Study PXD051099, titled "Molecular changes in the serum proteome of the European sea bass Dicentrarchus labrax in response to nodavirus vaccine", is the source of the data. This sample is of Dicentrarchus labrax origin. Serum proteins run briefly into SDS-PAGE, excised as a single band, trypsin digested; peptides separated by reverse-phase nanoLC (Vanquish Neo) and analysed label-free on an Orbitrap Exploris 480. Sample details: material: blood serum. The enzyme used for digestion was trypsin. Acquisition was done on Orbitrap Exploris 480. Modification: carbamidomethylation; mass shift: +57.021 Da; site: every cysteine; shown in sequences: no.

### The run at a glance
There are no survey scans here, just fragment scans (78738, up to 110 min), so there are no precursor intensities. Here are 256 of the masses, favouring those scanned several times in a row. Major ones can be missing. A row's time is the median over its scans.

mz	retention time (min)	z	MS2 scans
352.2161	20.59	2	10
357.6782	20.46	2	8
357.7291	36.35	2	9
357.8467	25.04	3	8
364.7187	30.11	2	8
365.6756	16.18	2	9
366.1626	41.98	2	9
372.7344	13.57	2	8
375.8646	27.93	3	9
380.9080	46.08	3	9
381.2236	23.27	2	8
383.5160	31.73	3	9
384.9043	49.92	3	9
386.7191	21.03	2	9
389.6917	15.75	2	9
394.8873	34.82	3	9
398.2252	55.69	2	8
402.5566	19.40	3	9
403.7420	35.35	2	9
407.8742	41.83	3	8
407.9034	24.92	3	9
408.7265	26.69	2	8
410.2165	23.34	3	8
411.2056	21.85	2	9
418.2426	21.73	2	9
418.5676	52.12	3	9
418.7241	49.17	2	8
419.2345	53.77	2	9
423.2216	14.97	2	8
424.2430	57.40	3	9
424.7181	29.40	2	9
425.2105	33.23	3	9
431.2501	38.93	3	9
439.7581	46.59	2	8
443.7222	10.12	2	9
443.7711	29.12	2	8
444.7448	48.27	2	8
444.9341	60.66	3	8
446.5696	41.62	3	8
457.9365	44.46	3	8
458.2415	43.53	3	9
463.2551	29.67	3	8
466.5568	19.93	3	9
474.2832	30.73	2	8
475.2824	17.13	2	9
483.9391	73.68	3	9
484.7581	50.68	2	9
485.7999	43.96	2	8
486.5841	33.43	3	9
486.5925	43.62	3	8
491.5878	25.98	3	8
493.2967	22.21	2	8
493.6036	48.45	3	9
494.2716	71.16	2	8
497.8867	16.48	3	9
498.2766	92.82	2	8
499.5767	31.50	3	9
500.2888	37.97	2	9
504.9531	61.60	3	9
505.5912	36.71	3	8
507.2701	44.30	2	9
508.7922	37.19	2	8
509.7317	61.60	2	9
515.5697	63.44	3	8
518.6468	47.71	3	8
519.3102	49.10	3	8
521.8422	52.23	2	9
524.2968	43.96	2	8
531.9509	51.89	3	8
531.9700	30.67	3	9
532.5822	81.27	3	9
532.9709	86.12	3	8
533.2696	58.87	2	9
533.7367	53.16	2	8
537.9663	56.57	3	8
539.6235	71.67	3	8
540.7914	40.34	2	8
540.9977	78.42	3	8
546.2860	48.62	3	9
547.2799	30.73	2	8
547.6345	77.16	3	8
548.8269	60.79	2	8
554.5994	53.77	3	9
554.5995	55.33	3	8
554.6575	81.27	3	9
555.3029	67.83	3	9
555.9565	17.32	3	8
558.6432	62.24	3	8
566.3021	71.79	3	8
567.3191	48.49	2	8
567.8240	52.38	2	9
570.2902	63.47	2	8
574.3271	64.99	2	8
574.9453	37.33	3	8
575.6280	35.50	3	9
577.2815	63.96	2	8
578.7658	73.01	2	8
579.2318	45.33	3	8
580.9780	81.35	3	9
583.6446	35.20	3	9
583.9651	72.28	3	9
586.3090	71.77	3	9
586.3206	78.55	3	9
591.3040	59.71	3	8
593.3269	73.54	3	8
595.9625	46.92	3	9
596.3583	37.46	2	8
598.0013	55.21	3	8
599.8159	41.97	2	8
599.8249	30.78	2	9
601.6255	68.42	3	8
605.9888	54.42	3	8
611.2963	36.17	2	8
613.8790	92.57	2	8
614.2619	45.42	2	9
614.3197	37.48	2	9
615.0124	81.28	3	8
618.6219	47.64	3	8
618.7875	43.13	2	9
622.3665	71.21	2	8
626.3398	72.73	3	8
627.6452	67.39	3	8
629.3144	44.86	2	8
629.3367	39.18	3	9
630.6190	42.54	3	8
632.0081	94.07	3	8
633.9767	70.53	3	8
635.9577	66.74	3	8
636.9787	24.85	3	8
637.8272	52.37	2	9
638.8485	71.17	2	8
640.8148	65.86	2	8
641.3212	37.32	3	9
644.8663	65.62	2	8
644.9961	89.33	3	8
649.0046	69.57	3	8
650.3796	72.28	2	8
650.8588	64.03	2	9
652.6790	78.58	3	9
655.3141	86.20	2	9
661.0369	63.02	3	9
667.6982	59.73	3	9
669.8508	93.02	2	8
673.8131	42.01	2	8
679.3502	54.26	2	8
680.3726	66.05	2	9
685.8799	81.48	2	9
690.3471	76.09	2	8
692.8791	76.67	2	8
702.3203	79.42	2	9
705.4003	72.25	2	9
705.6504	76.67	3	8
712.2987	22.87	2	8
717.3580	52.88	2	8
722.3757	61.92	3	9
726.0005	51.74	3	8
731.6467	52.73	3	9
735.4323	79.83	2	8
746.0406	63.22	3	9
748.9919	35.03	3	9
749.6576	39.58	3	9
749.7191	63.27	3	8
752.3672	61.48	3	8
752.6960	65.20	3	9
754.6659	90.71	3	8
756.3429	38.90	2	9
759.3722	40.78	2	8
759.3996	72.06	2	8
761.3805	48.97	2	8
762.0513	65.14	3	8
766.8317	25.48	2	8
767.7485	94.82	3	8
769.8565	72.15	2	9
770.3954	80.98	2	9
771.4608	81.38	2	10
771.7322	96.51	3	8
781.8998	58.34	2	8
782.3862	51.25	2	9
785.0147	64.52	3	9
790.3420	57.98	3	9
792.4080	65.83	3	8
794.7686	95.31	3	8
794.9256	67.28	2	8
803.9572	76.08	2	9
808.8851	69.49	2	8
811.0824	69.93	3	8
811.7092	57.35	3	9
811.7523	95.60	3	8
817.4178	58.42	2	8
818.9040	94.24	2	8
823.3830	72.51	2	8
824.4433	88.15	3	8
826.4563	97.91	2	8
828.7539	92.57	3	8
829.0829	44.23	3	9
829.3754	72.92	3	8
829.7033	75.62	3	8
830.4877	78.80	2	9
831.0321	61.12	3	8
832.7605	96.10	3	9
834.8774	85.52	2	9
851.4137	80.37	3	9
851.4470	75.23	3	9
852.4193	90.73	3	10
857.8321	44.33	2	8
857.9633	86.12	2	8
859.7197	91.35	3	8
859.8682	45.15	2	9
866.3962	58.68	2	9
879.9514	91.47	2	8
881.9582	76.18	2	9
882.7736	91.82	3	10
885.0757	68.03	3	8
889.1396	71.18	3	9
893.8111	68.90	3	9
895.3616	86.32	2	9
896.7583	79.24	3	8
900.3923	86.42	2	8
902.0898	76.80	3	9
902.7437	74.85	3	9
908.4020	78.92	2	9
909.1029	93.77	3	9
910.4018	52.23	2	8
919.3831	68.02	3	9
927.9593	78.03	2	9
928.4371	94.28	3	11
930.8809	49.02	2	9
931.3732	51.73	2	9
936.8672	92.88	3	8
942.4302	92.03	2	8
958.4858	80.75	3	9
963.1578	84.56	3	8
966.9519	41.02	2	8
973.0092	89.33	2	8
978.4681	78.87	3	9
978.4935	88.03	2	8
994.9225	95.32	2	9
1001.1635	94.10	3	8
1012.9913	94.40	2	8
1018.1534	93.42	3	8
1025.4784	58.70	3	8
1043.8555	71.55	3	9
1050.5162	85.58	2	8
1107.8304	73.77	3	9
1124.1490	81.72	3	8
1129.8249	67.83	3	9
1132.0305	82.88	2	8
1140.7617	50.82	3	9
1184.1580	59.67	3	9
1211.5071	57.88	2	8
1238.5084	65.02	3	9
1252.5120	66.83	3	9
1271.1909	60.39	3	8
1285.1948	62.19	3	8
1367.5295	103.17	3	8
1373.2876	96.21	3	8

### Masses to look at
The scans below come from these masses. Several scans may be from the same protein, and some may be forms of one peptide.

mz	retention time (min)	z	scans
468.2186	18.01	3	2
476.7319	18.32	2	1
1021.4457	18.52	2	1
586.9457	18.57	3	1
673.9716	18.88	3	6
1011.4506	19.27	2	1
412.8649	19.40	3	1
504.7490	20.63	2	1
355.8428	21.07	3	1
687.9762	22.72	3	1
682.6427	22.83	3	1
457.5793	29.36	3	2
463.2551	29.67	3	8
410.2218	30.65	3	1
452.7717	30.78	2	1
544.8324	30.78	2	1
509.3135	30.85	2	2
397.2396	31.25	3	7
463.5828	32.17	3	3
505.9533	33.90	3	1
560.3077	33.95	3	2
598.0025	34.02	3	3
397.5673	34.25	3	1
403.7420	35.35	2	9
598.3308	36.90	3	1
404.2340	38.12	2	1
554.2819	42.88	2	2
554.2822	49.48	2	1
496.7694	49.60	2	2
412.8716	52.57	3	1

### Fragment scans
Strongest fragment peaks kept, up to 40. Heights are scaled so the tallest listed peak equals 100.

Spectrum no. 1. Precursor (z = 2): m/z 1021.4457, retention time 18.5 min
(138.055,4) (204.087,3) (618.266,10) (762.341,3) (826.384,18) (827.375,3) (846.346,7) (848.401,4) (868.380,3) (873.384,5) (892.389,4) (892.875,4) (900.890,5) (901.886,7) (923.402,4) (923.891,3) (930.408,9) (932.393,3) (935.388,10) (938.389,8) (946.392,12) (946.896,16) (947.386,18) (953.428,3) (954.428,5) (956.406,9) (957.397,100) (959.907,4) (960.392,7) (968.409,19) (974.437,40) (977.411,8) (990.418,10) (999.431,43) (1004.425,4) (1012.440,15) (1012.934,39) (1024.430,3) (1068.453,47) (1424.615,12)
Suggested sequence: no reliable match

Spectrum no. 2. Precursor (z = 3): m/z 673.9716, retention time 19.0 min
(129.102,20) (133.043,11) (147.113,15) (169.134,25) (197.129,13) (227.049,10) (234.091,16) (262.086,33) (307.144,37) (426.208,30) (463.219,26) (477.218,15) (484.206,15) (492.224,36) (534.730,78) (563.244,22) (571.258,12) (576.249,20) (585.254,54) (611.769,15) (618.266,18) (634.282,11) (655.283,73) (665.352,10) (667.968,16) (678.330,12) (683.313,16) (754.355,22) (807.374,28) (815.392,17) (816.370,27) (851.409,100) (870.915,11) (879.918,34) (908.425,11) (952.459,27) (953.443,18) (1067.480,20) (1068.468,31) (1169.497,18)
Suggested sequence: TCEARPTHDTPVYGQCK, 99%
Peak annotations: 147.11 y1+ | 307.14 y2+ | 492.22 y4+ | 655.28 y5+ | 754.36 y6+ | 851.41 y7+ | 426.21 y7++ | 952.46 y8+ | 1067.48 y9+ | 815.39 y14++ | 879.92 y15++ | 262.09 b2+ | 618.27 b5+ | 816.37 b7+ | 477.22 b8++ | 534.73 b9++ | 1169.50 b10+ | 585.25 b10++ | 683.31 b12++ | 129.10 y1-H2O+ | 870.92 y15-H2O++ | 576.25 b10-H2O++ | 234.09 a2+ | 667.97 prec-H2O+++ | 169.13 int(PV-CO) | 197.13 int(PV) | 133.04 imm(C(cam))

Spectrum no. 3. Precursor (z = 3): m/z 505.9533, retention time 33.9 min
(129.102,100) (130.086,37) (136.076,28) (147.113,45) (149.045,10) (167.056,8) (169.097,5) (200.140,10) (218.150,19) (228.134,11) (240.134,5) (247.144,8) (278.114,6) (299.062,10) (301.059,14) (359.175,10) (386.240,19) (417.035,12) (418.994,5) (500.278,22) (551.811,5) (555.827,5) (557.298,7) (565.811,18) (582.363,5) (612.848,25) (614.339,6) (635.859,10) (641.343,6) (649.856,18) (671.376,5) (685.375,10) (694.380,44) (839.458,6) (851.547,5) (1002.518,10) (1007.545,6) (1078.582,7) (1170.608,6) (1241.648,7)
Suggested sequence: KYNCVIRPVPAAK, 99%
Peak annotations: 147.11 y1+ | 218.15 y2+ | 386.24 y4+ | 582.36 y6+ | 851.55 y8+ | 555.83 y10++ | 612.85 y11++ | 694.38 y12++ | 565.81 b9++ | 614.34 b10++ | 649.86 b11++ | 685.38 b12++ | 129.10 y1-H2O+ | 130.09 y1-NH3+ | 200.14 y2-H2O+ | 557.30 b9-NH3++ | 641.34 b11-NH3++ | 500.28 prec-NH3+++ | 169.10 int(PA) | 240.13 int(PAA) | 278.11 int(YN) | 136.08 imm(Y)

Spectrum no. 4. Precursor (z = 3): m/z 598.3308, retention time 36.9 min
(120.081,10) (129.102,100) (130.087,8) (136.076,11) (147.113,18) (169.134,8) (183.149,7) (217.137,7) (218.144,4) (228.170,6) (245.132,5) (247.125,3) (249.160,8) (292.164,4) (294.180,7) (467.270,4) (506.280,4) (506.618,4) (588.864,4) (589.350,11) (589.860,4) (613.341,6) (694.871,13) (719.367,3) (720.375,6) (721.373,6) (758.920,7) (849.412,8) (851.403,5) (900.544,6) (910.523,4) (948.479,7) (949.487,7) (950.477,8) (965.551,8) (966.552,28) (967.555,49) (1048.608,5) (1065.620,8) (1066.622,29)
Suggested sequence: LYKYN(+0.98)CVIRPVPAAK, 75%
Peak annotations: 147.11 y1+ | 613.34 y11++ | 694.87 y12++ | 758.92 y13++ | 506.28 y13+++ | 129.10 y1-H2O+ | 130.09 y1-NH3+ | 249.16 a2+ | 136.08 imm(Y) | 506.62 y13+++ M+1

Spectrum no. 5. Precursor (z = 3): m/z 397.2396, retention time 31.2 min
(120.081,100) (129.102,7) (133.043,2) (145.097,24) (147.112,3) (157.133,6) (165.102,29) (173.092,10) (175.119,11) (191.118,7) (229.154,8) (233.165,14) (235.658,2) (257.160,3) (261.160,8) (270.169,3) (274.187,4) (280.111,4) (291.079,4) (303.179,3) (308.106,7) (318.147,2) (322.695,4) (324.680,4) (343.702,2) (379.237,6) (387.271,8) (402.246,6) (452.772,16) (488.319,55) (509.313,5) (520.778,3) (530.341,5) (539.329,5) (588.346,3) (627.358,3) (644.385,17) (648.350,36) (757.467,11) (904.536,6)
Suggested sequence: TAIFINKVQR, 99%
Peak annotations: 175.12 y1+ | 303.18 y2+ | 402.25 y3+ | 530.34 y4+ | 644.39 y5+ | 322.70 y5++ | 757.47 y6+ | 379.24 y6++ | 904.54 y7+ | 452.77 y7++ | 509.31 y8++ | 173.09 b2+ | 257.16 y4-NH3++ | 627.36 y5-NH3+ | 145.10 a2+ | 233.17 int(IF-CO) | 261.16 int(IF) | 120.08 imm(F)

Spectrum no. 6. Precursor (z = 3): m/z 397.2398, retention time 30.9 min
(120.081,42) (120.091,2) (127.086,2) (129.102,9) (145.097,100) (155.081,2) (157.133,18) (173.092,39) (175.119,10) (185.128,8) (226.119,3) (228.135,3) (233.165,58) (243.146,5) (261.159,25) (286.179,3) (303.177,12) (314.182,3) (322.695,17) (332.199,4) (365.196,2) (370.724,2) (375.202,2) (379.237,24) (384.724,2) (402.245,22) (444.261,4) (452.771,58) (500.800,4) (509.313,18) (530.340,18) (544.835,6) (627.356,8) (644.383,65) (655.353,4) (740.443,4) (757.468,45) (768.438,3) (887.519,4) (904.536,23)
Same precursor as scan 5 and at about the same time. The peaks in common include that scan's y4+, y5+, y5++, y6+, y6++, y7+, y7++ and y8++.
Suggested sequence: TAIFINKVQR, 99%
Peak annotations: 175.12 y1+ | 303.18 y2+ | 402.25 y3+ | 530.34 y4+ | 644.38 y5+ | 322.70 y5++ | 757.47 y6+ | 379.24 y6++ | 904.54 y7+ | 452.77 y7++ | 509.31 y8++ | 544.84 y9++ | 173.09 b2+ | 286.18 b3+ | 627.36 y5-NH3+ | 314.18 y5-NH3++ | 740.44 y6-NH3+ | 370.72 y6-NH3++ | 444.26 y7-NH3++ | 500.80 y8-NH3++ | 155.08 b2-H2O+ | 145.10 a2+ | 157.13 int(AI-CO) | 185.13 int(AI) | 228.14 int(IN) | 233.17 int(IF-CO) | 243.15 int(NK) | 261.16 int(IF) | 332.20 int(AIF) | 375.20 int(FIN) | 120.08 imm(F)

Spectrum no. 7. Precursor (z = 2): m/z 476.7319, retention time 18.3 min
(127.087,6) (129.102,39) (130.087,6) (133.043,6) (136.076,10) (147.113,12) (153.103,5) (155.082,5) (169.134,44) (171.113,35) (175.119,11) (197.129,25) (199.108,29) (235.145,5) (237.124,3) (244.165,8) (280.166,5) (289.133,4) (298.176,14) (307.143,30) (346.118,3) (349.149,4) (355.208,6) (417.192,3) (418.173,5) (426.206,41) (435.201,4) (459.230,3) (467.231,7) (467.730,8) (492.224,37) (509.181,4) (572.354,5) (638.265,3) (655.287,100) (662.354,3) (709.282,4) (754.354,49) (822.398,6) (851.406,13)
Against scan 2, this peptide measures about 1067.44 Da lighter. Recurring here: scan 2's y1+, y2+, y4+, y5+, y6+, y7+ and y7++.
Suggested sequence: TPVYGQCK, 99%
Peak annotations: 147.11 y1+ | 307.14 y2+ | 435.20 y3+ | 492.22 y4+ | 655.29 y5+ | 754.35 y6+ | 851.41 y7+ | 426.21 y7++ | 199.11 b2+ | 298.18 b3+ | 129.10 y1-H2O+ | 130.09 y1-NH3+ | 289.13 y2-H2O+ | 417.19 y3-H2O+ | 418.17 y3-NH3+ | 638.27 y5-NH3+ | 280.17 b3-H2O+ | 171.11 a2+ | 467.73 prec-H2O++ | 169.13 int(PV-CO) | 197.13 int(PV) | 346.12 int(GQC) | 349.15 int(YGQ) | 509.18 int(YGQC) | 133.04 imm(C(cam)) | 136.08 imm(Y)

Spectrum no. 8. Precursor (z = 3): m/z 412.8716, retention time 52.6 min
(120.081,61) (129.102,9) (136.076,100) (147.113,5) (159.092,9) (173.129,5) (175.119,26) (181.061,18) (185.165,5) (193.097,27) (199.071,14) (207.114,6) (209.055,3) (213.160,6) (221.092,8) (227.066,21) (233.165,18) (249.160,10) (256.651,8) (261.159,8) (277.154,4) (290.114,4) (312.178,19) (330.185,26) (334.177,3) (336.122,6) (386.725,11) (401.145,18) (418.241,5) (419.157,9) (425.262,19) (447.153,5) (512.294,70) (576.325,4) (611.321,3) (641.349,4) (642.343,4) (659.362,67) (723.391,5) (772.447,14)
Suggested sequence: Q(+0.98)DGYIFSLHR, 95%
Peak annotations: 175.12 y1+ | 312.18 y2+ | 425.26 y3+ | 512.29 y4+ | 256.65 y4++ | 659.36 y5+ | 330.19 y5++ | 772.45 y6+ | 386.73 y6++ | 641.35 y5-H2O+ | 227.07 b2-H2O+ | 447.15 b4-H2O+ | 193.10 int(GY-CO) | 221.09 int(GY) | 233.17 int(IF-CO) | 249.16 int(YI-CO) | 261.16 int(IF) | 277.15 int(YI) | 334.18 int(GYI) | 120.08 imm(F) | 136.08 imm(Y)

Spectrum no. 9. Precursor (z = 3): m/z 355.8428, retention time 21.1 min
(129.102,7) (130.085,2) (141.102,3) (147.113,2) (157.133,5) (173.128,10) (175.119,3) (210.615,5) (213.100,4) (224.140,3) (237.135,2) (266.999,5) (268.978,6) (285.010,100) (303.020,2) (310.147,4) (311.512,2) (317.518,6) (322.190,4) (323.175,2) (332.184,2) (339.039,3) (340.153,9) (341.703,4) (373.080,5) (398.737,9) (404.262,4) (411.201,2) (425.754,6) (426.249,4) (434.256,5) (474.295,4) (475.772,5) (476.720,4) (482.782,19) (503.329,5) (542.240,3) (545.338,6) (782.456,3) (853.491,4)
Suggested sequence: LSSVHMTPHG, 90%
Peak annotations: 213.10 y2+ | 310.15 y3+ | 411.20 y4+ | 542.24 y5+ | 340.15 y6++ | 476.72 y9++ | 173.13 a2+

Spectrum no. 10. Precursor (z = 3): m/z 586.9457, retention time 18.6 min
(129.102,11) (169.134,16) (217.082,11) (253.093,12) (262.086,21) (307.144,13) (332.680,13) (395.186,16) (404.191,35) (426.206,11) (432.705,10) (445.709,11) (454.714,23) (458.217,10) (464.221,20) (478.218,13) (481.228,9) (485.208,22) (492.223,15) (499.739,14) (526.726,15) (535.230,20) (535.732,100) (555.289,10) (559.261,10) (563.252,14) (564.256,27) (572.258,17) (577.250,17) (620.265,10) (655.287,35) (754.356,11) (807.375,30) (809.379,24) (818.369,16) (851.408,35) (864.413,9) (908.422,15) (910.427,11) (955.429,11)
Compared with scan 2, this peptide measures about 261.08 Da lighter. Shared peaks include scan 2's y2+, y4+, y5+, y6+, y7+ and y7++. Moved by the same mass, divided by the ion's charge: that scan's b7+ to 555.29 (b5+ here), b9++ to 404.19 (b7++ here), b10+ to 908.42 (b8+ here), b10++ to 454.71 (b8++ here).
Suggested sequence: EARPTHDTPVYGQCK, 99%
Peak annotations: 307.14 y2+ | 492.22 y4+ | 655.29 y5+ | 754.36 y6+ | 851.41 y7+ | 426.21 y7++ | 555.29 b5+ | 807.38 b7+ | 404.19 b7++ | 908.42 b8+ | 454.71 b8++ | 129.10 y1-H2O+ | 395.19 b7-H2O++ | 445.71 b8-H2O++

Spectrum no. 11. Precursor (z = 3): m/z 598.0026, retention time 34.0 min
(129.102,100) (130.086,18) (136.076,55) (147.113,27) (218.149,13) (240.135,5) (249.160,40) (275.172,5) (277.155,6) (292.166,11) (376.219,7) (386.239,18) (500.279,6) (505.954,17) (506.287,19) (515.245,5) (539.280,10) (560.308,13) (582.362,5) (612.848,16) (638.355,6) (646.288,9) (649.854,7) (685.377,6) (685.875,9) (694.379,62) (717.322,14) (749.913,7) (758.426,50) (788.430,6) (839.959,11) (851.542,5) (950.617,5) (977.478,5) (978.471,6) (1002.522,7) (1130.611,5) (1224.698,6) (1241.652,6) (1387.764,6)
Against scan 3, this peptide measures about 276.15 Da heavier. Shared peaks include that scan's y1+, y2+, y4+, y6+, y8+, y11++ and y12++.
Suggested sequence: LYKYNCVIRPVPAAK, 99%
Peak annotations: 147.11 y1+ | 218.15 y2+ | 386.24 y4+ | 582.36 y6+ | 851.54 y8+ | 950.62 y9+ | 1224.70 y11+ | 612.85 y11++ | 1387.76 y12+ | 694.38 y12++ | 758.43 y13++ | 505.95 y13+++ | 839.96 y14++ | 560.31 y14+++ | 277.16 b2+ | 129.10 y1-H2O+ | 130.09 y1-NH3+ | 749.91 y13-NH3++ | 249.16 a2+ | 240.14 int(PAA) | 292.17 int(YK) | 136.08 imm(Y) | 506.29 y13+++ M+1

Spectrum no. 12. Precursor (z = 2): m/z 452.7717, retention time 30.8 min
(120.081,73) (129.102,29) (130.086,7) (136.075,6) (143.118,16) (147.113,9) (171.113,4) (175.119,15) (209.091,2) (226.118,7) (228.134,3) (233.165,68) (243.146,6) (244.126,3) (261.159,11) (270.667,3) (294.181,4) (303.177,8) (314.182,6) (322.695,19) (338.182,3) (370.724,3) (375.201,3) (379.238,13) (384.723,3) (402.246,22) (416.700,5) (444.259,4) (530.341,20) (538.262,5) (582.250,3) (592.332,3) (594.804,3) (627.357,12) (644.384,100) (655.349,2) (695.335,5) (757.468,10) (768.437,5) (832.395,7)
Against scan 5, the neutral mass is about 285.17 Da lighter. The peaks in common include that scan's y1+, y2+, y3+, y4+, y5+, y5++, y6+ and y6++.
Suggested sequence: FINKVQR, 99%
Peak annotations: 175.12 y1+ | 303.18 y2+ | 402.25 y3+ | 530.34 y4+ | 644.38 y5+ | 322.70 y5++ | 757.47 y6+ | 379.24 y6++ | 261.16 b2+ | 375.20 b3+ | 627.36 y5-NH3+ | 314.18 y5-NH3++ | 370.72 y6-NH3++ | 233.17 a2+ | 444.26 prec-NH3++ | 228.13 int(IN) | 243.15 int(NK) | 120.08 imm(F)

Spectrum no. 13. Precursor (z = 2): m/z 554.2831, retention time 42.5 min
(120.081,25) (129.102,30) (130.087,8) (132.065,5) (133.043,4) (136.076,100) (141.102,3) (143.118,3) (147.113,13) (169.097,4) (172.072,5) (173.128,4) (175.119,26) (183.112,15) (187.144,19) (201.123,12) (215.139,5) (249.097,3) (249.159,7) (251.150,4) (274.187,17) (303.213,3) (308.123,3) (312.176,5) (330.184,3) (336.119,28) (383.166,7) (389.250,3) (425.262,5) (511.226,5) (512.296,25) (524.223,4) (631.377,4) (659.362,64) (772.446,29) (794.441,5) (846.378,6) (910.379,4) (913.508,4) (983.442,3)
Relative to scan 8, this peptide measures about 129.04 Da lighter. Recurring here: scan 8's y1+, y2+, y3+, y4+, y5+, y5++ and y6+.
Suggested sequence: DGYIFSLHR, 99%
Peak annotations: 175.12 y1+ | 312.18 y2+ | 425.26 y3+ | 512.30 y4+ | 659.36 y5+ | 330.18 y5++ | 772.45 y6+ | 336.12 b3+ | 308.12 a3+ | 173.13 int(SL-CO) | 183.11 int(SL-H2O) | 201.12 int(SL) | 251.15 int(LH) | 120.08 imm(F) | 136.08 imm(Y)

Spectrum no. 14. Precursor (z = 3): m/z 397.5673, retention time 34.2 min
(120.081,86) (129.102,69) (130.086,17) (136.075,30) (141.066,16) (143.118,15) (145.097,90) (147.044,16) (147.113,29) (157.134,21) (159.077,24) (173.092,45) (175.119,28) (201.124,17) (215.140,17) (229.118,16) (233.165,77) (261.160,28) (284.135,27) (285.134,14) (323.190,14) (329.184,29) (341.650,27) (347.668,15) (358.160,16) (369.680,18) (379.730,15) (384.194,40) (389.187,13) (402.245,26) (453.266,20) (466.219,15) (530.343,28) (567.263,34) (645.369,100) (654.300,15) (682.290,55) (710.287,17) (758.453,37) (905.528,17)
Compared with scan 6, the neutral mass is about 0.98 Da heavier. The peaks in common include scan 6's b2+, y1+, y3+ and y4+. Shifted by that mass, divided by the ion's charge: scan 6's y5+ to 645.37, y5++ to 323.19, y6+ to 758.45, y6++ to 379.73, y7+ to 905.53.
Suggested sequence: TAIFIN(+0.98)KVQR, 99%
Peak annotations: 175.12 y1+ | 402.25 y3+ | 530.34 y4+ | 645.37 y5+ | 323.19 y5++ | 758.45 y6+ | 379.73 y6++ | 905.53 y7+ | 453.27 y7++ | 173.09 b2+ | 145.10 a2+ | 201.12 int(IN(+0.98)-CO) | 229.12 int(IN(+0.98)) | 233.17 int(IF-CO) | 261.16 int(IF) | 120.08 imm(F)

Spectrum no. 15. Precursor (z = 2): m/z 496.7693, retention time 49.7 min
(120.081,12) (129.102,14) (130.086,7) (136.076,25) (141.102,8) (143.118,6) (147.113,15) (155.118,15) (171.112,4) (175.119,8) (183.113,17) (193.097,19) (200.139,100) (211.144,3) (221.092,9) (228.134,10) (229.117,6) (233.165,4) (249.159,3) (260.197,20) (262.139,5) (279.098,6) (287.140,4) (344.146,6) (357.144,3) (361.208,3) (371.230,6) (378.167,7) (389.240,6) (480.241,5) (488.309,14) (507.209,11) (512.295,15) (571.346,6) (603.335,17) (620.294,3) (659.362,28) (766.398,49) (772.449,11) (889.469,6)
Compared with scan 13, this peptide measures about 115.03 Da lighter. Recurring here: scan 13's y1+, y4+, y5+ and y6+. Moved by the same mass: that scan's b3+ to 221.09 (b2+ here).
Suggested sequence: GYIFSLHR, 98%
Peak annotations: 175.12 y1+ | 512.30 y4+ | 659.36 y5+ | 772.45 y6+ | 221.09 b2+ | 193.10 a2+ | 120.08 imm(F) | 136.08 imm(Y)

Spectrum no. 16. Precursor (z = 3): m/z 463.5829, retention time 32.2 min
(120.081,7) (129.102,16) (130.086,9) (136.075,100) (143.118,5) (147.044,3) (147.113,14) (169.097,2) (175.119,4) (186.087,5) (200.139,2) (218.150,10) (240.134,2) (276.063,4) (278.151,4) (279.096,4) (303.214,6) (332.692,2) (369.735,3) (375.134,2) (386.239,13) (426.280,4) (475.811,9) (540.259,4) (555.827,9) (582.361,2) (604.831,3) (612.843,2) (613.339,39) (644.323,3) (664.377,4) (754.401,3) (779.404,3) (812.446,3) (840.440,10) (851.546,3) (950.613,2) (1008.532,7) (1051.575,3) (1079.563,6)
Compared with scan 3, this peptide measures about 127.11 Da lighter. The peaks in common include that scan's y1+, y2+, y4+, y6+, y8+ and y10++.
Suggested sequence: YN(+0.98)CVIRPVPAAK, 99%
Peak annotations: 147.11 y1+ | 218.15 y2+ | 386.24 y4+ | 582.36 y6+ | 369.74 y7++ | 851.55 y8+ | 426.28 y8++ | 950.61 y9+ | 475.81 y9++ | 555.83 y10++ | 613.34 y11++ | 279.10 b2+ | 129.10 y1-H2O+ | 130.09 y1-NH3+ | 200.14 y2-H2O+ | 604.83 y11-NH3++ | 169.10 int(PA) | 240.13 int(PAA) | 276.06 int(N(+0.98)C) | 375.13 int(N(+0.98)CV) | 136.08 imm(Y)

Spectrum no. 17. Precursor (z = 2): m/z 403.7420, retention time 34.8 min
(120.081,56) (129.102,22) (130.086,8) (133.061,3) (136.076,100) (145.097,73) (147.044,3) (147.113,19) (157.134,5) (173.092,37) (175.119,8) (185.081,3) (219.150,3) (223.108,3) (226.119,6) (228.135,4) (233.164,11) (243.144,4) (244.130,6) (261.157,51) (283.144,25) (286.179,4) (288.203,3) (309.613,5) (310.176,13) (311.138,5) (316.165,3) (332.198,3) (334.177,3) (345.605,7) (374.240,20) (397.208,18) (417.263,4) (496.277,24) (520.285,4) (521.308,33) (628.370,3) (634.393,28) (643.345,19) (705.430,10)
Against scan 5, the neutral mass is about 383.23 Da lighter. Recurring here: that scan's b2+. Shifted by that mass: that scan's y4+ to 147.11 (y1+ here), y5+ to 261.16 (y2+ here), y6+ to 374.24 (y3+ here), y7+ to 521.31 (y4+ here).
Suggested sequence: TAIFINK, 99%
Peak annotations: 147.11 y1+ | 261.16 y2+ | 374.24 y3+ | 521.31 y4+ | 634.39 y5+ | 705.43 y6+ | 173.09 b2+ | 286.18 b3+ | 129.10 y1-H2O+ | 130.09 y1-NH3+ | 243.14 y2-H2O+ | 244.13 y2-NH3+ | 643.35 b6-NH3+ | 145.10 a2+ | 228.14 int(IN) | 332.20 int(AIF) | 120.08 imm(F)

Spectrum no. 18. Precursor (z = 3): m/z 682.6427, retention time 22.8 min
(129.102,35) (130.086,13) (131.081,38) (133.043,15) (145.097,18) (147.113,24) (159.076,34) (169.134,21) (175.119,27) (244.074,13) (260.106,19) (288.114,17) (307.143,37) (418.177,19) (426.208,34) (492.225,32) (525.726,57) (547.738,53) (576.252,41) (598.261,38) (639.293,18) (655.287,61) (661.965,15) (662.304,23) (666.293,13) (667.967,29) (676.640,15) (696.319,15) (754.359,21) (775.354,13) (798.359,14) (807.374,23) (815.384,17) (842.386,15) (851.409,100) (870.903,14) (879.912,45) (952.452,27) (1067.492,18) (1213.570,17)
Relative to scan 2, this peptide measures about 26.01 Da heavier. Recurring here: scan 2's y5+, y6+, y7+, y7++, y8+, y9+, y14++ and y15++. Shifted by that mass, divided by the ion's charge: scan 2's b7+ to 842.39, b9++ to 547.74, b10++ to 598.26, b12++ to 696.32.
Suggested sequence: (+26.02)-TCEARPTHDTPVYGQCK, 85%
Peak annotations: 147.11 y1+ | 307.14 y2+ | 492.23 y4+ | 655.29 y5+ | 754.36 y6+ | 851.41 y7+ | 426.21 y7++ | 952.45 y8+ | 1067.49 y9+ | 815.38 y14++ | 879.91 y15++ | 842.39 b7+ | 547.74 b9++ | 598.26 b10++ | 696.32 b12++ | 129.10 y1-H2O+ | 130.09 y1-NH3+ | 418.18 y3-NH3+ | 525.73 y9-NH3++ | 870.90 y15-H2O++ | 260.11 a2+ | 676.64 prec-H2O+++ | 133.04 imm(C(cam))

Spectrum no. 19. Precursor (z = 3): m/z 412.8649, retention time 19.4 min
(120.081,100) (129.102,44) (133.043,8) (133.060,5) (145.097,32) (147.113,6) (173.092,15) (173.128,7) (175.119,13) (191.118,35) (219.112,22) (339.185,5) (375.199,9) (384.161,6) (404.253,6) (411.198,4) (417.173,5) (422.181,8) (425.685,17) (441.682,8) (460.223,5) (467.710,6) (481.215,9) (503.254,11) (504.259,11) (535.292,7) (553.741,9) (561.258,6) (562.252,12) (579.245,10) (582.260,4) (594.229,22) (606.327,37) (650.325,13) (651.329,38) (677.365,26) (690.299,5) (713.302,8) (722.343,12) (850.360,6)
Against scan 9, this peptide measures about 171.07 Da heavier. Shifted by that mass, divided by the ion's charge: that scan's y2+ to 384.16 (y4+ here), y3+ to 481.22 (y5+ here), y4+ to 582.26 (y6+ here), y5+ to 713.30 (y7+ here), y6++ to 425.69 (y8++ here).
Suggested sequence: LSSVHMTPHGGN, 90%
Peak annotations: 133.06 y1+ | 384.16 y4+ | 481.22 y5+ | 582.26 y6+ | 713.30 y7+ | 850.36 y8+ | 425.69 y8++ | 562.25 y11++ | 417.17 y8-NH3++ | 553.74 y11-NH3++ | 173.13 a2+

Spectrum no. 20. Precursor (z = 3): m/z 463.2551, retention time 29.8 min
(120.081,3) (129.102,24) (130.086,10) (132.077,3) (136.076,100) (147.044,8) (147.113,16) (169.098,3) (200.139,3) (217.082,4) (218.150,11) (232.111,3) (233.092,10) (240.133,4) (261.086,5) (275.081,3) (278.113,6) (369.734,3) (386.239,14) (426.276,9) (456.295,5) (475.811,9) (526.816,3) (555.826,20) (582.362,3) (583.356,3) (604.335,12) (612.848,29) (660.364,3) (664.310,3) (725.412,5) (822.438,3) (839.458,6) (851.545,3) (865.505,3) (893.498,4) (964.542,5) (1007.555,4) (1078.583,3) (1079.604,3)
Against scan 16, this peptide measures about 0.98 Da lighter. Shared peaks include that scan's y2+, y4+, y6+, y7++, y8+, y8++, y9++ and y10++. Moved by the same mass, divided by the ion's charge: that scan's b2+ to 278.11, y11++ to 612.85.
Suggested sequence: YNCVIRPVPAAK, 99%
Peak annotations: 147.11 y1+ | 218.15 y2+ | 386.24 y4+ | 582.36 y6+ | 369.73 y7++ | 851.55 y8+ | 426.28 y8++ | 475.81 y9++ | 555.83 y10++ | 612.85 y11++ | 278.11 b2+ | 129.10 y1-H2O+ | 130.09 y1-NH3+ | 200.14 y2-H2O+ | 604.34 y11-NH3++ | 261.09 b2-NH3+ | 169.10 int(PA) | 240.13 int(PAA) | 275.08 int(NC) | 136.08 imm(Y)

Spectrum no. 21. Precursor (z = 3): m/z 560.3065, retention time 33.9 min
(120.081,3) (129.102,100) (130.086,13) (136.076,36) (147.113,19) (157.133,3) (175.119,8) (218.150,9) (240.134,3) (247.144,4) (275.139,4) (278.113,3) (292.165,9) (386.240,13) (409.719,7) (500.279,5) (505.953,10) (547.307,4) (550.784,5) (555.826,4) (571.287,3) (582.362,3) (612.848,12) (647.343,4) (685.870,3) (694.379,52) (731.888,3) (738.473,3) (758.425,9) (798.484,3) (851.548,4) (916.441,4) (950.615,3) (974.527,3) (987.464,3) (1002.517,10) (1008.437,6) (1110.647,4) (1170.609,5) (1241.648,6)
Compared with scan 11, the neutral mass is about 113.09 Da lighter. The peaks in common include scan 11's y4+, y6+, y8+, y9+, y11++, y12++, y13++ and y13+++.
Suggested sequence: YKYNCVIRPVPAAK, 99%
Peak annotations: 147.11 y1+ | 218.15 y2+ | 386.24 y4+ | 582.36 y6+ | 851.55 y8+ | 950.62 y9+ | 1110.65 y10+ | 555.83 y10++ | 612.85 y11++ | 694.38 y12++ | 758.43 y13++ | 505.95 y13+++ | 292.17 b2+ | 647.34 b10++ | 129.10 y1-H2O+ | 130.09 y1-NH3+ | 547.31 y10-NH3++ | 685.87 y12-NH3++ | 275.14 b2-NH3+ | 240.13 int(PAA) | 278.11 int(YN) | 136.08 imm(Y)

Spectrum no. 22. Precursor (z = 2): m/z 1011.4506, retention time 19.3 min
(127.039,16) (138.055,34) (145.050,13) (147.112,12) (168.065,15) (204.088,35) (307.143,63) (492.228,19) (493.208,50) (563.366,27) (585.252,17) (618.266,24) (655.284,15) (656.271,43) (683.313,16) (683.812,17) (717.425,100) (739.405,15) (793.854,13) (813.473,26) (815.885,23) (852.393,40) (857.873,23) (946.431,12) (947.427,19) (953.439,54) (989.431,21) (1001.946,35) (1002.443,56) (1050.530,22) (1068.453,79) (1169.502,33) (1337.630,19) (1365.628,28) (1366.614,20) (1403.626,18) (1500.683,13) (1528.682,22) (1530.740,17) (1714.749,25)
Suggested sequence: TCEARPTHDTPVYGQ(+0.98)CK as its M+1 isotope, 90%
Peak annotations: 147.11 y1+ | 307.14 y2+ | 493.21 y4+ | 656.27 y5+ | 852.39 y7+ | 1403.63 y12+ | 815.89 y14++ | 618.27 b5+ | 1068.45 b9+ | 1169.50 b10+ | 585.25 b10++ | 1365.63 b12+ | 683.31 b12++ | 1528.68 b13+ | 1714.75 b15+ | 857.87 b15++ | 1337.63 a12+ | 1500.68 a13+ | 1001.95 prec-H2O++ | 1002.44 prec-NH3++ | 683.81 b12++ M+1

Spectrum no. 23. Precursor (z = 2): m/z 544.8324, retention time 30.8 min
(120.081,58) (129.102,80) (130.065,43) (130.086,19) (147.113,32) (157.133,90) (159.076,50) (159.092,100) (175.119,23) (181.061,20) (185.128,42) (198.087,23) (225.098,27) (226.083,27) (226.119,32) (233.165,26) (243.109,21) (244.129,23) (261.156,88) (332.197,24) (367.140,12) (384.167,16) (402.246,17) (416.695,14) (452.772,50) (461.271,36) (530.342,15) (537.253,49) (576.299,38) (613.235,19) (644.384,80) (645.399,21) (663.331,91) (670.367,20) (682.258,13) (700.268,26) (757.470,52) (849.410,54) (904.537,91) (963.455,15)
Against scan 5, this peptide measures about 101.05 Da lighter. Recurring here: scan 5's y1+, y3+, y4+, y5+, y6+, y7+ and y7++.
Suggested sequence: AIFINKVQR, 99%
Peak annotations: 175.12 y1+ | 402.25 y3+ | 530.34 y4+ | 644.38 y5+ | 757.47 y6+ | 904.54 y7+ | 452.77 y7++ | 185.13 b2+ | 332.20 b3+ | 157.13 a2+ | 120.08 imm(F)

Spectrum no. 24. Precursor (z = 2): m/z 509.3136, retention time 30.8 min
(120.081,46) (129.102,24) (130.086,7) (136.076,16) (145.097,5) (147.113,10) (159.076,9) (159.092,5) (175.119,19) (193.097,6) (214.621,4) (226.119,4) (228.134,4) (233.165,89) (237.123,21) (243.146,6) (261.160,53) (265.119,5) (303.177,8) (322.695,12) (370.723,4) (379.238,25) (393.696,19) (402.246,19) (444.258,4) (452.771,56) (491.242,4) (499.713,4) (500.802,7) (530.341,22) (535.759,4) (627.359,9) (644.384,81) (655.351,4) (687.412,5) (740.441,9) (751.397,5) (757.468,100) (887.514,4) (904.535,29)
Against scan 23, this peptide measures about 71.04 Da lighter. The peaks in common include that scan's y1+, y3+, y4+, y5+, y6+, y7+ and y7++. Shifted by that mass: scan 23's b3+ to 261.16 (b2+ here).
Suggested sequence: IFINKVQR, 99%
Peak annotations: 175.12 y1+ | 303.18 y2+ | 402.25 y3+ | 530.34 y4+ | 644.38 y5+ | 322.70 y5++ | 757.47 y6+ | 379.24 y6++ | 904.54 y7+ | 452.77 y7++ | 261.16 b2+ | 627.36 y5-NH3+ | 740.44 y6-NH3+ | 370.72 y6-NH3++ | 887.51 y7-NH3+ | 444.26 y7-NH3++ | 243.15 b2-H2O+ | 233.17 a2+ | 500.80 prec-NH3++ | 228.13 int(IN) | 120.08 imm(F)

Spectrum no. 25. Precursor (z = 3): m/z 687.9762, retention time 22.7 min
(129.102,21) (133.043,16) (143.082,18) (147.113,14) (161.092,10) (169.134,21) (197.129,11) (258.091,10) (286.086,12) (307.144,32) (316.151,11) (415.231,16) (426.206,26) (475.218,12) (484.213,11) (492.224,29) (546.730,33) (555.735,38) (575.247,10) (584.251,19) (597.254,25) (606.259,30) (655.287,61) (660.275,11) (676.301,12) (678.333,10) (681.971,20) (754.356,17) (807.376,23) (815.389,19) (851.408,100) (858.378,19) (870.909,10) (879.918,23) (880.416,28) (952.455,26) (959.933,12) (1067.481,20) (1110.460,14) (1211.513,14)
Compared with scan 2, this peptide measures about 42.01 Da heavier. Shared peaks include that scan's y5+, y6+, y7+, y7++, y8+, y9+, y14++ and y15++. Moved by the same mass, divided by the ion's charge: scan 2's b5+ to 660.28, b7+ to 858.38, b9++ to 555.74, b10+ to 1211.51, b10++ to 606.26.
Suggested sequence: (+42.01)-TCEARPTHDTPVYGQCK, 90%
Peak annotations: 147.11 y1+ | 307.14 y2+ | 492.22 y4+ | 655.29 y5+ | 754.36 y6+ | 851.41 y7+ | 426.21 y7++ | 952.46 y8+ | 1067.48 y9+ | 815.39 y14++ | 879.92 y15++ | 959.93 y16++ | 660.28 b5+ | 858.38 b7+ | 1110.46 b9+ | 555.74 b9++ | 1211.51 b10+ | 606.26 b10++ | 129.10 y1-H2O+ | 870.91 y15-H2O++ | 286.09 b2-H2O+ | 546.73 b9-H2O++ | 597.25 b10-H2O++ | 681.97 prec-H2O+++ | 169.13 int(PV-CO) | 197.13 int(PV) | 133.04 imm(C(cam)) | 880.42 y15++ M+1

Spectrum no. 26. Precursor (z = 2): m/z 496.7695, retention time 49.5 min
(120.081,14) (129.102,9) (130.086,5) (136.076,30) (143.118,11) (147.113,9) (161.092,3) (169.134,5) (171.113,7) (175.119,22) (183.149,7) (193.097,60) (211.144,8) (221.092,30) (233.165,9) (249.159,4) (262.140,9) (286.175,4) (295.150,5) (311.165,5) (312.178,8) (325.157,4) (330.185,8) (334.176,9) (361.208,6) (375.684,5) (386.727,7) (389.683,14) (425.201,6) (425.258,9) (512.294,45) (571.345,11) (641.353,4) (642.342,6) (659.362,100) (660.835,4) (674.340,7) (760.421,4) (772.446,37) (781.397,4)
The same precursor as scan 15 and at about the same time. Recurring here: that scan's b2+, y1+, y4+, y5+ and y6+.
Suggested sequence: GYIFSLHR, 99%
Peak annotations: 175.12 y1+ | 312.18 y2+ | 425.26 y3+ | 512.29 y4+ | 659.36 y5+ | 330.19 y5++ | 772.45 y6+ | 386.73 y6++ | 221.09 b2+ | 334.18 b3+ | 295.15 y2-NH3+ | 641.35 y5-H2O+ | 642.34 y5-NH3+ | 193.10 a2+ | 120.08 imm(F) | 136.08 imm(Y)

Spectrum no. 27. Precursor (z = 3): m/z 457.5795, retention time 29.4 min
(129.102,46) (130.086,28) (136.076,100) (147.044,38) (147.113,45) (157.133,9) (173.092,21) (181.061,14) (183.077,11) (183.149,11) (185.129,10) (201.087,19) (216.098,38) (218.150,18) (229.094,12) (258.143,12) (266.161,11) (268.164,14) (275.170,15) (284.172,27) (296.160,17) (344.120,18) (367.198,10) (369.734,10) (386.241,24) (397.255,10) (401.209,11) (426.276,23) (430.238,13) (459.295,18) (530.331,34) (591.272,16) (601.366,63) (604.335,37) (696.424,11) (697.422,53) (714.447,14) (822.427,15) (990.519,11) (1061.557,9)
Against scan 20, the neutral mass is about 17.03 Da lighter. The peaks in common include that scan's y1+, y2+, y4+, y7++ and y8++. Shifted by that mass, divided by the ion's charge: scan 20's y11++ to 604.34.
Suggested sequence: YN(-17.03)CVIRPVPAAK, 75%
Peak annotations: 147.11 y1+ | 218.15 y2+ | 386.24 y4+ | 369.73 y7++ | 426.28 y8++ | 604.34 y11++ | 129.10 y1-H2O+ | 130.09 y1-NH3+ | 268.16 int(VPA) | 136.08 imm(Y)

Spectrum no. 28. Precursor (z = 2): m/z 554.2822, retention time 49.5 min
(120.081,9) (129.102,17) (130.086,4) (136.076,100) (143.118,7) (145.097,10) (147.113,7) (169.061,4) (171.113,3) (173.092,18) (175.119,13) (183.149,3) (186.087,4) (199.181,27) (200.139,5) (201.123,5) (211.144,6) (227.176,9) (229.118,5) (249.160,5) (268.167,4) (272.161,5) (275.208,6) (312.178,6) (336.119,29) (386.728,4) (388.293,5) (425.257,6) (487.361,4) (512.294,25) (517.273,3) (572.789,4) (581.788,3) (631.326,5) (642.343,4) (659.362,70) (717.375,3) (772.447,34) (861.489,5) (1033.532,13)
Same precursor as scan 13, but 7 min later. The peaks in common include scan 13's b3+, y1+, y2+, y4+, y5+ and y6+.
Suggested sequence: DGYIFSLHR, 99%
Peak annotations: 175.12 y1+ | 312.18 y2+ | 512.29 y4+ | 659.36 y5+ | 772.45 y6+ | 386.73 y6++ | 336.12 b3+ | 201.12 int(SL) | 120.08 imm(F) | 136.08 imm(Y)

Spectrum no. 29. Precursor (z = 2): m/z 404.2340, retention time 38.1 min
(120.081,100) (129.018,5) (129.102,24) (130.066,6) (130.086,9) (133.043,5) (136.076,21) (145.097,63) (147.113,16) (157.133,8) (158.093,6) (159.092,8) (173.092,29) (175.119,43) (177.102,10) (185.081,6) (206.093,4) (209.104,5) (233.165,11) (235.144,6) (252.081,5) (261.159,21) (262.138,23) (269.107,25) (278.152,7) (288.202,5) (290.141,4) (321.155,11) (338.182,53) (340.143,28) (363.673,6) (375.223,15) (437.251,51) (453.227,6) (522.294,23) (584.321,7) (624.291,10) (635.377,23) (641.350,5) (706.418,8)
Relative to scan 17, this peptide measures about 0.98 Da heavier. Shared peaks include scan 17's b2+ and y1+. Shifted by that mass: that scan's y2+ to 262.14, y3+ to 375.22, y4+ to 522.29, y5+ to 635.38, y6+ to 706.42.
Suggested sequence: TAIFIN(+0.98)K, 98%
Peak annotations: 147.11 y1+ | 262.14 y2+ | 375.22 y3+ | 522.29 y4+ | 635.38 y5+ | 706.42 y6+ | 173.09 b2+ | 129.10 y1-H2O+ | 130.09 y1-NH3+ | 145.10 a2+ | 233.17 int(IF-CO) | 261.16 int(IF) | 120.08 imm(F)

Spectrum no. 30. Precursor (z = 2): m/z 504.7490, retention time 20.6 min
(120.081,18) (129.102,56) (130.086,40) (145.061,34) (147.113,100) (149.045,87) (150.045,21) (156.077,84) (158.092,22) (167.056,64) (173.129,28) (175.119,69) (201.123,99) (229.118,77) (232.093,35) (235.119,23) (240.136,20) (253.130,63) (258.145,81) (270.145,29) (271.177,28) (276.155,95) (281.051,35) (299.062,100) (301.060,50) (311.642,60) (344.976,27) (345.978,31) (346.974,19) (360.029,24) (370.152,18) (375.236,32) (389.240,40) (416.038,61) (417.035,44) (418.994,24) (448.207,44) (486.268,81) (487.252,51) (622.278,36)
Compared with scan 9, this peptide measures about 57.02 Da lighter. Shifted by that mass, divided by the ion's charge: that scan's y2+ to 156.08 (y1+ here), y3+ to 253.13 (y2+ here), y6++ to 311.64 (y5++ here), y9++ to 448.21 (y8++ here).
Suggested sequence: LSSVHMTPH, 99%
Peak annotations: 156.08 y1+ | 253.13 y2+ | 622.28 y5+ | 311.64 y5++ | 448.21 y8++ | 201.12 b2+ | 235.12 y2-H2O+ | 270.15 b3-H2O+ | 173.13 a2+ | 370.15 int(HMT)

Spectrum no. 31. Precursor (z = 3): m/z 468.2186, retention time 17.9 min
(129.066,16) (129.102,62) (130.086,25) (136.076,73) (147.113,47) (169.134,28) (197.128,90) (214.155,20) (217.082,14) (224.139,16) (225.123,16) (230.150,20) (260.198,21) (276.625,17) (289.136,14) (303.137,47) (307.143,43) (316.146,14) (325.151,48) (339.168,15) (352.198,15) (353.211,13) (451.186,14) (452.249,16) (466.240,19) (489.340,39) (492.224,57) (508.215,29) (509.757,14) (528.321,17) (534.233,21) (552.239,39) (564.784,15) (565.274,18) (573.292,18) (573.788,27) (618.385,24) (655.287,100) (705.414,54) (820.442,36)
Against scan 10, the neutral mass is about 356.18 Da lighter. The peaks in common include that scan's y2+, y4+ and y5+. Moved by the same mass, divided by the ion's charge: scan 10's b8+ to 552.24 (b5+ here), b8++ to 276.63 (b5++ here).
Suggested sequence: PTHDTPVYGQCK, 99%
Peak annotations: 147.11 y1+ | 307.14 y2+ | 492.22 y4+ | 655.29 y5+ | 552.24 b5+ | 276.63 b5++ | 325.15 b6++ | 129.10 y1-H2O+ | 130.09 y1-NH3+ | 534.23 b5-H2O+ | 316.15 b6-H2O++ | 169.13 int(PV-CO) | 197.13 int(PV) | 217.08 int(DT) | 136.08 imm(Y)

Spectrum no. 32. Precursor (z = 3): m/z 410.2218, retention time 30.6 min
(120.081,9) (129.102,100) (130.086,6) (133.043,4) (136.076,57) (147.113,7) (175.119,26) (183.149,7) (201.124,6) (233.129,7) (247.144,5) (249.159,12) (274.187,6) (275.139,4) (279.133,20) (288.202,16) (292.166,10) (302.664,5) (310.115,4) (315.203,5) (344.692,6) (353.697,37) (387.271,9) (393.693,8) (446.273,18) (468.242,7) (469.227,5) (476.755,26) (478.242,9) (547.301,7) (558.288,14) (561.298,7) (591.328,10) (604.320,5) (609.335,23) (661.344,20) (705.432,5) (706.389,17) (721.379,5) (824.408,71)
Against scan 11, this peptide measures about 563.34 Da lighter. Moved by the same mass, divided by the ion's charge: that scan's y8+ to 288.20 (y2+ here), y9+ to 387.27 (y3+ here), y11+ to 661.34 (y5+ here), y12+ to 824.41 (y6+ here), y13++ to 476.76 (y7++ here).
Suggested sequence: LYKYNCVIR, 99%
Peak annotations: 175.12 y1+ | 288.20 y2+ | 387.27 y3+ | 547.30 y4+ | 661.34 y5+ | 824.41 y6+ | 476.76 y7++ | 558.29 y8++ | 468.24 y7-NH3++ | 249.16 a2+ | 292.17 int(YK) | 133.04 imm(C(cam)) | 136.08 imm(Y)

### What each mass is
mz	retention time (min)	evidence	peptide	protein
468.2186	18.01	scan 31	PTHDTPVYGQCK	Cystatin fetuin-B-type domain-containing protein (A0A8P4G3X5)
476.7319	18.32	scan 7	TPVYGQCK	Cystatin fetuin-B-type domain-containing protein (A0A8P4G3X5)
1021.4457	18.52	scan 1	unknown	-
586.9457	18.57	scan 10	EARPTHDTPVYGQCK	Cystatin fetuin-B-type domain-containing protein (A0A8P4G3X5)
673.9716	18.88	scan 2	TCEARPTHDTPVYGQCK	Cystatin fetuin-B-type domain-containing protein (A0A8P4G3X5)
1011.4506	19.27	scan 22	TCEARPTHDTPVYGQ(+0.98)CK as its M+1 isotope	Cystatin fetuin-B-type domain-containing protein (A0A8P4G3X5)
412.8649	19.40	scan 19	LSSVHMTPHGGN	Cystatin fetuin-B-type domain-containing protein (A0A8P4G3X5)
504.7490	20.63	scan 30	LSSVHMTPH	Cystatin fetuin-B-type domain-containing protein (A0A8P4G3X5)
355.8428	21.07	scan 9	LSSVHMTPHG	Cystatin fetuin-B-type domain-containing protein (A0A8P4G3X5)
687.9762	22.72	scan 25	(+42.01)-TCEARPTHDTPVYGQCK	Cystatin fetuin-B-type domain-containing protein (A0A8P4G3X5)
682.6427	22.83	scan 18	(+26.02)-TCEARPTHDTPVYGQCK	Cystatin fetuin-B-type domain-containing protein (A0A8P4G3X5)
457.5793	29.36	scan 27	YN(-17.03)CVIRPVPAAK (uncertain)	Cystatin fetuin-B-type domain-containing protein (A0A8P4G3X5), if the peptide is right
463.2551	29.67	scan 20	YNCVIRPVPAAK	Cystatin fetuin-B-type domain-containing protein (A0A8P4G3X5)
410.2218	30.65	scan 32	LYKYNCVIR	Cystatin fetuin-B-type domain-containing protein (A0A8P4G3X5)
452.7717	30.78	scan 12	FINKVQR	Cystatin fetuin-B-type domain-containing protein (A0A8P4G3X5)
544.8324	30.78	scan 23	AIFINKVQR	Cystatin fetuin-B-type domain-containing protein (A0A8P4G3X5)
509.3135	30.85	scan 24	IFINKVQR	Cystatin fetuin-B-type domain-containing protein (A0A8P4G3X5)
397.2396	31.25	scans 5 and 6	TAIFINKVQR	Cystatin fetuin-B-type domain-containing protein (A0A8P4G3X5)
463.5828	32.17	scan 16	YN(+0.98)CVIRPVPAAK	Cystatin fetuin-B-type domain-containing protein (A0A8P4G3X5)
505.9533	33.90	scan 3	KYNCVIRPVPAAK	Cystatin fetuin-B-type domain-containing protein (A0A8P4G3X5)
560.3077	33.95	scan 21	YKYNCVIRPVPAAK	Cystatin fetuin-B-type domain-containing protein (A0A8P4G3X5)
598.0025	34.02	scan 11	LYKYNCVIRPVPAAK	Cystatin fetuin-B-type domain-containing protein (A0A8P4G3X5)
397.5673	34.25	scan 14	TAIFIN(+0.98)KVQR	Cystatin fetuin-B-type domain-containing protein (A0A8P4G3X5)
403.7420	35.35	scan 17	TAIFINK	Cystatin fetuin-B-type domain-containing protein (A0A8P4G3X5)
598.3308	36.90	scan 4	LYKYN(+0.98)CVIRPVPAAK (uncertain)	Cystatin fetuin-B-type domain-containing protein (A0A8P4G3X5), if the peptide is right
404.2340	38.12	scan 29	TAIFIN(+0.98)K	Cystatin fetuin-B-type domain-containing protein (A0A8P4G3X5)
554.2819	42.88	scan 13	DGYIFSLHR	Cystatin fetuin-B-type domain-containing protein (A0A8P4G3X5)
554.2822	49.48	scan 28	DGYIFSLHR	Cystatin fetuin-B-type domain-containing protein (A0A8P4G3X5)
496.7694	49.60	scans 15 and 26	GYIFSLHR	Cystatin fetuin-B-type domain-containing protein (A0A8P4G3X5)
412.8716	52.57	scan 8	Q(+0.98)DGYIFSLHR	Cystatin fetuin-B-type domain-containing protein (A0A8P4G3X5)

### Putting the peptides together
- Scans 2, 3, 5, 6, 7, 8, 9, 10, 11, 12, 13, 14, 15, 16, 17, 18, 19, 20, 21, 22, 23, 24, 25, 26, 28, 29, 30, 31 and 32: 20 peptides of Cystatin fetuin-B-type domain-containing protein (A0A8P4G3X5). These scans cover residues 54-75, 100-126 and 130-144 of its 508 residues. Scans 4 and 27 may belong here too.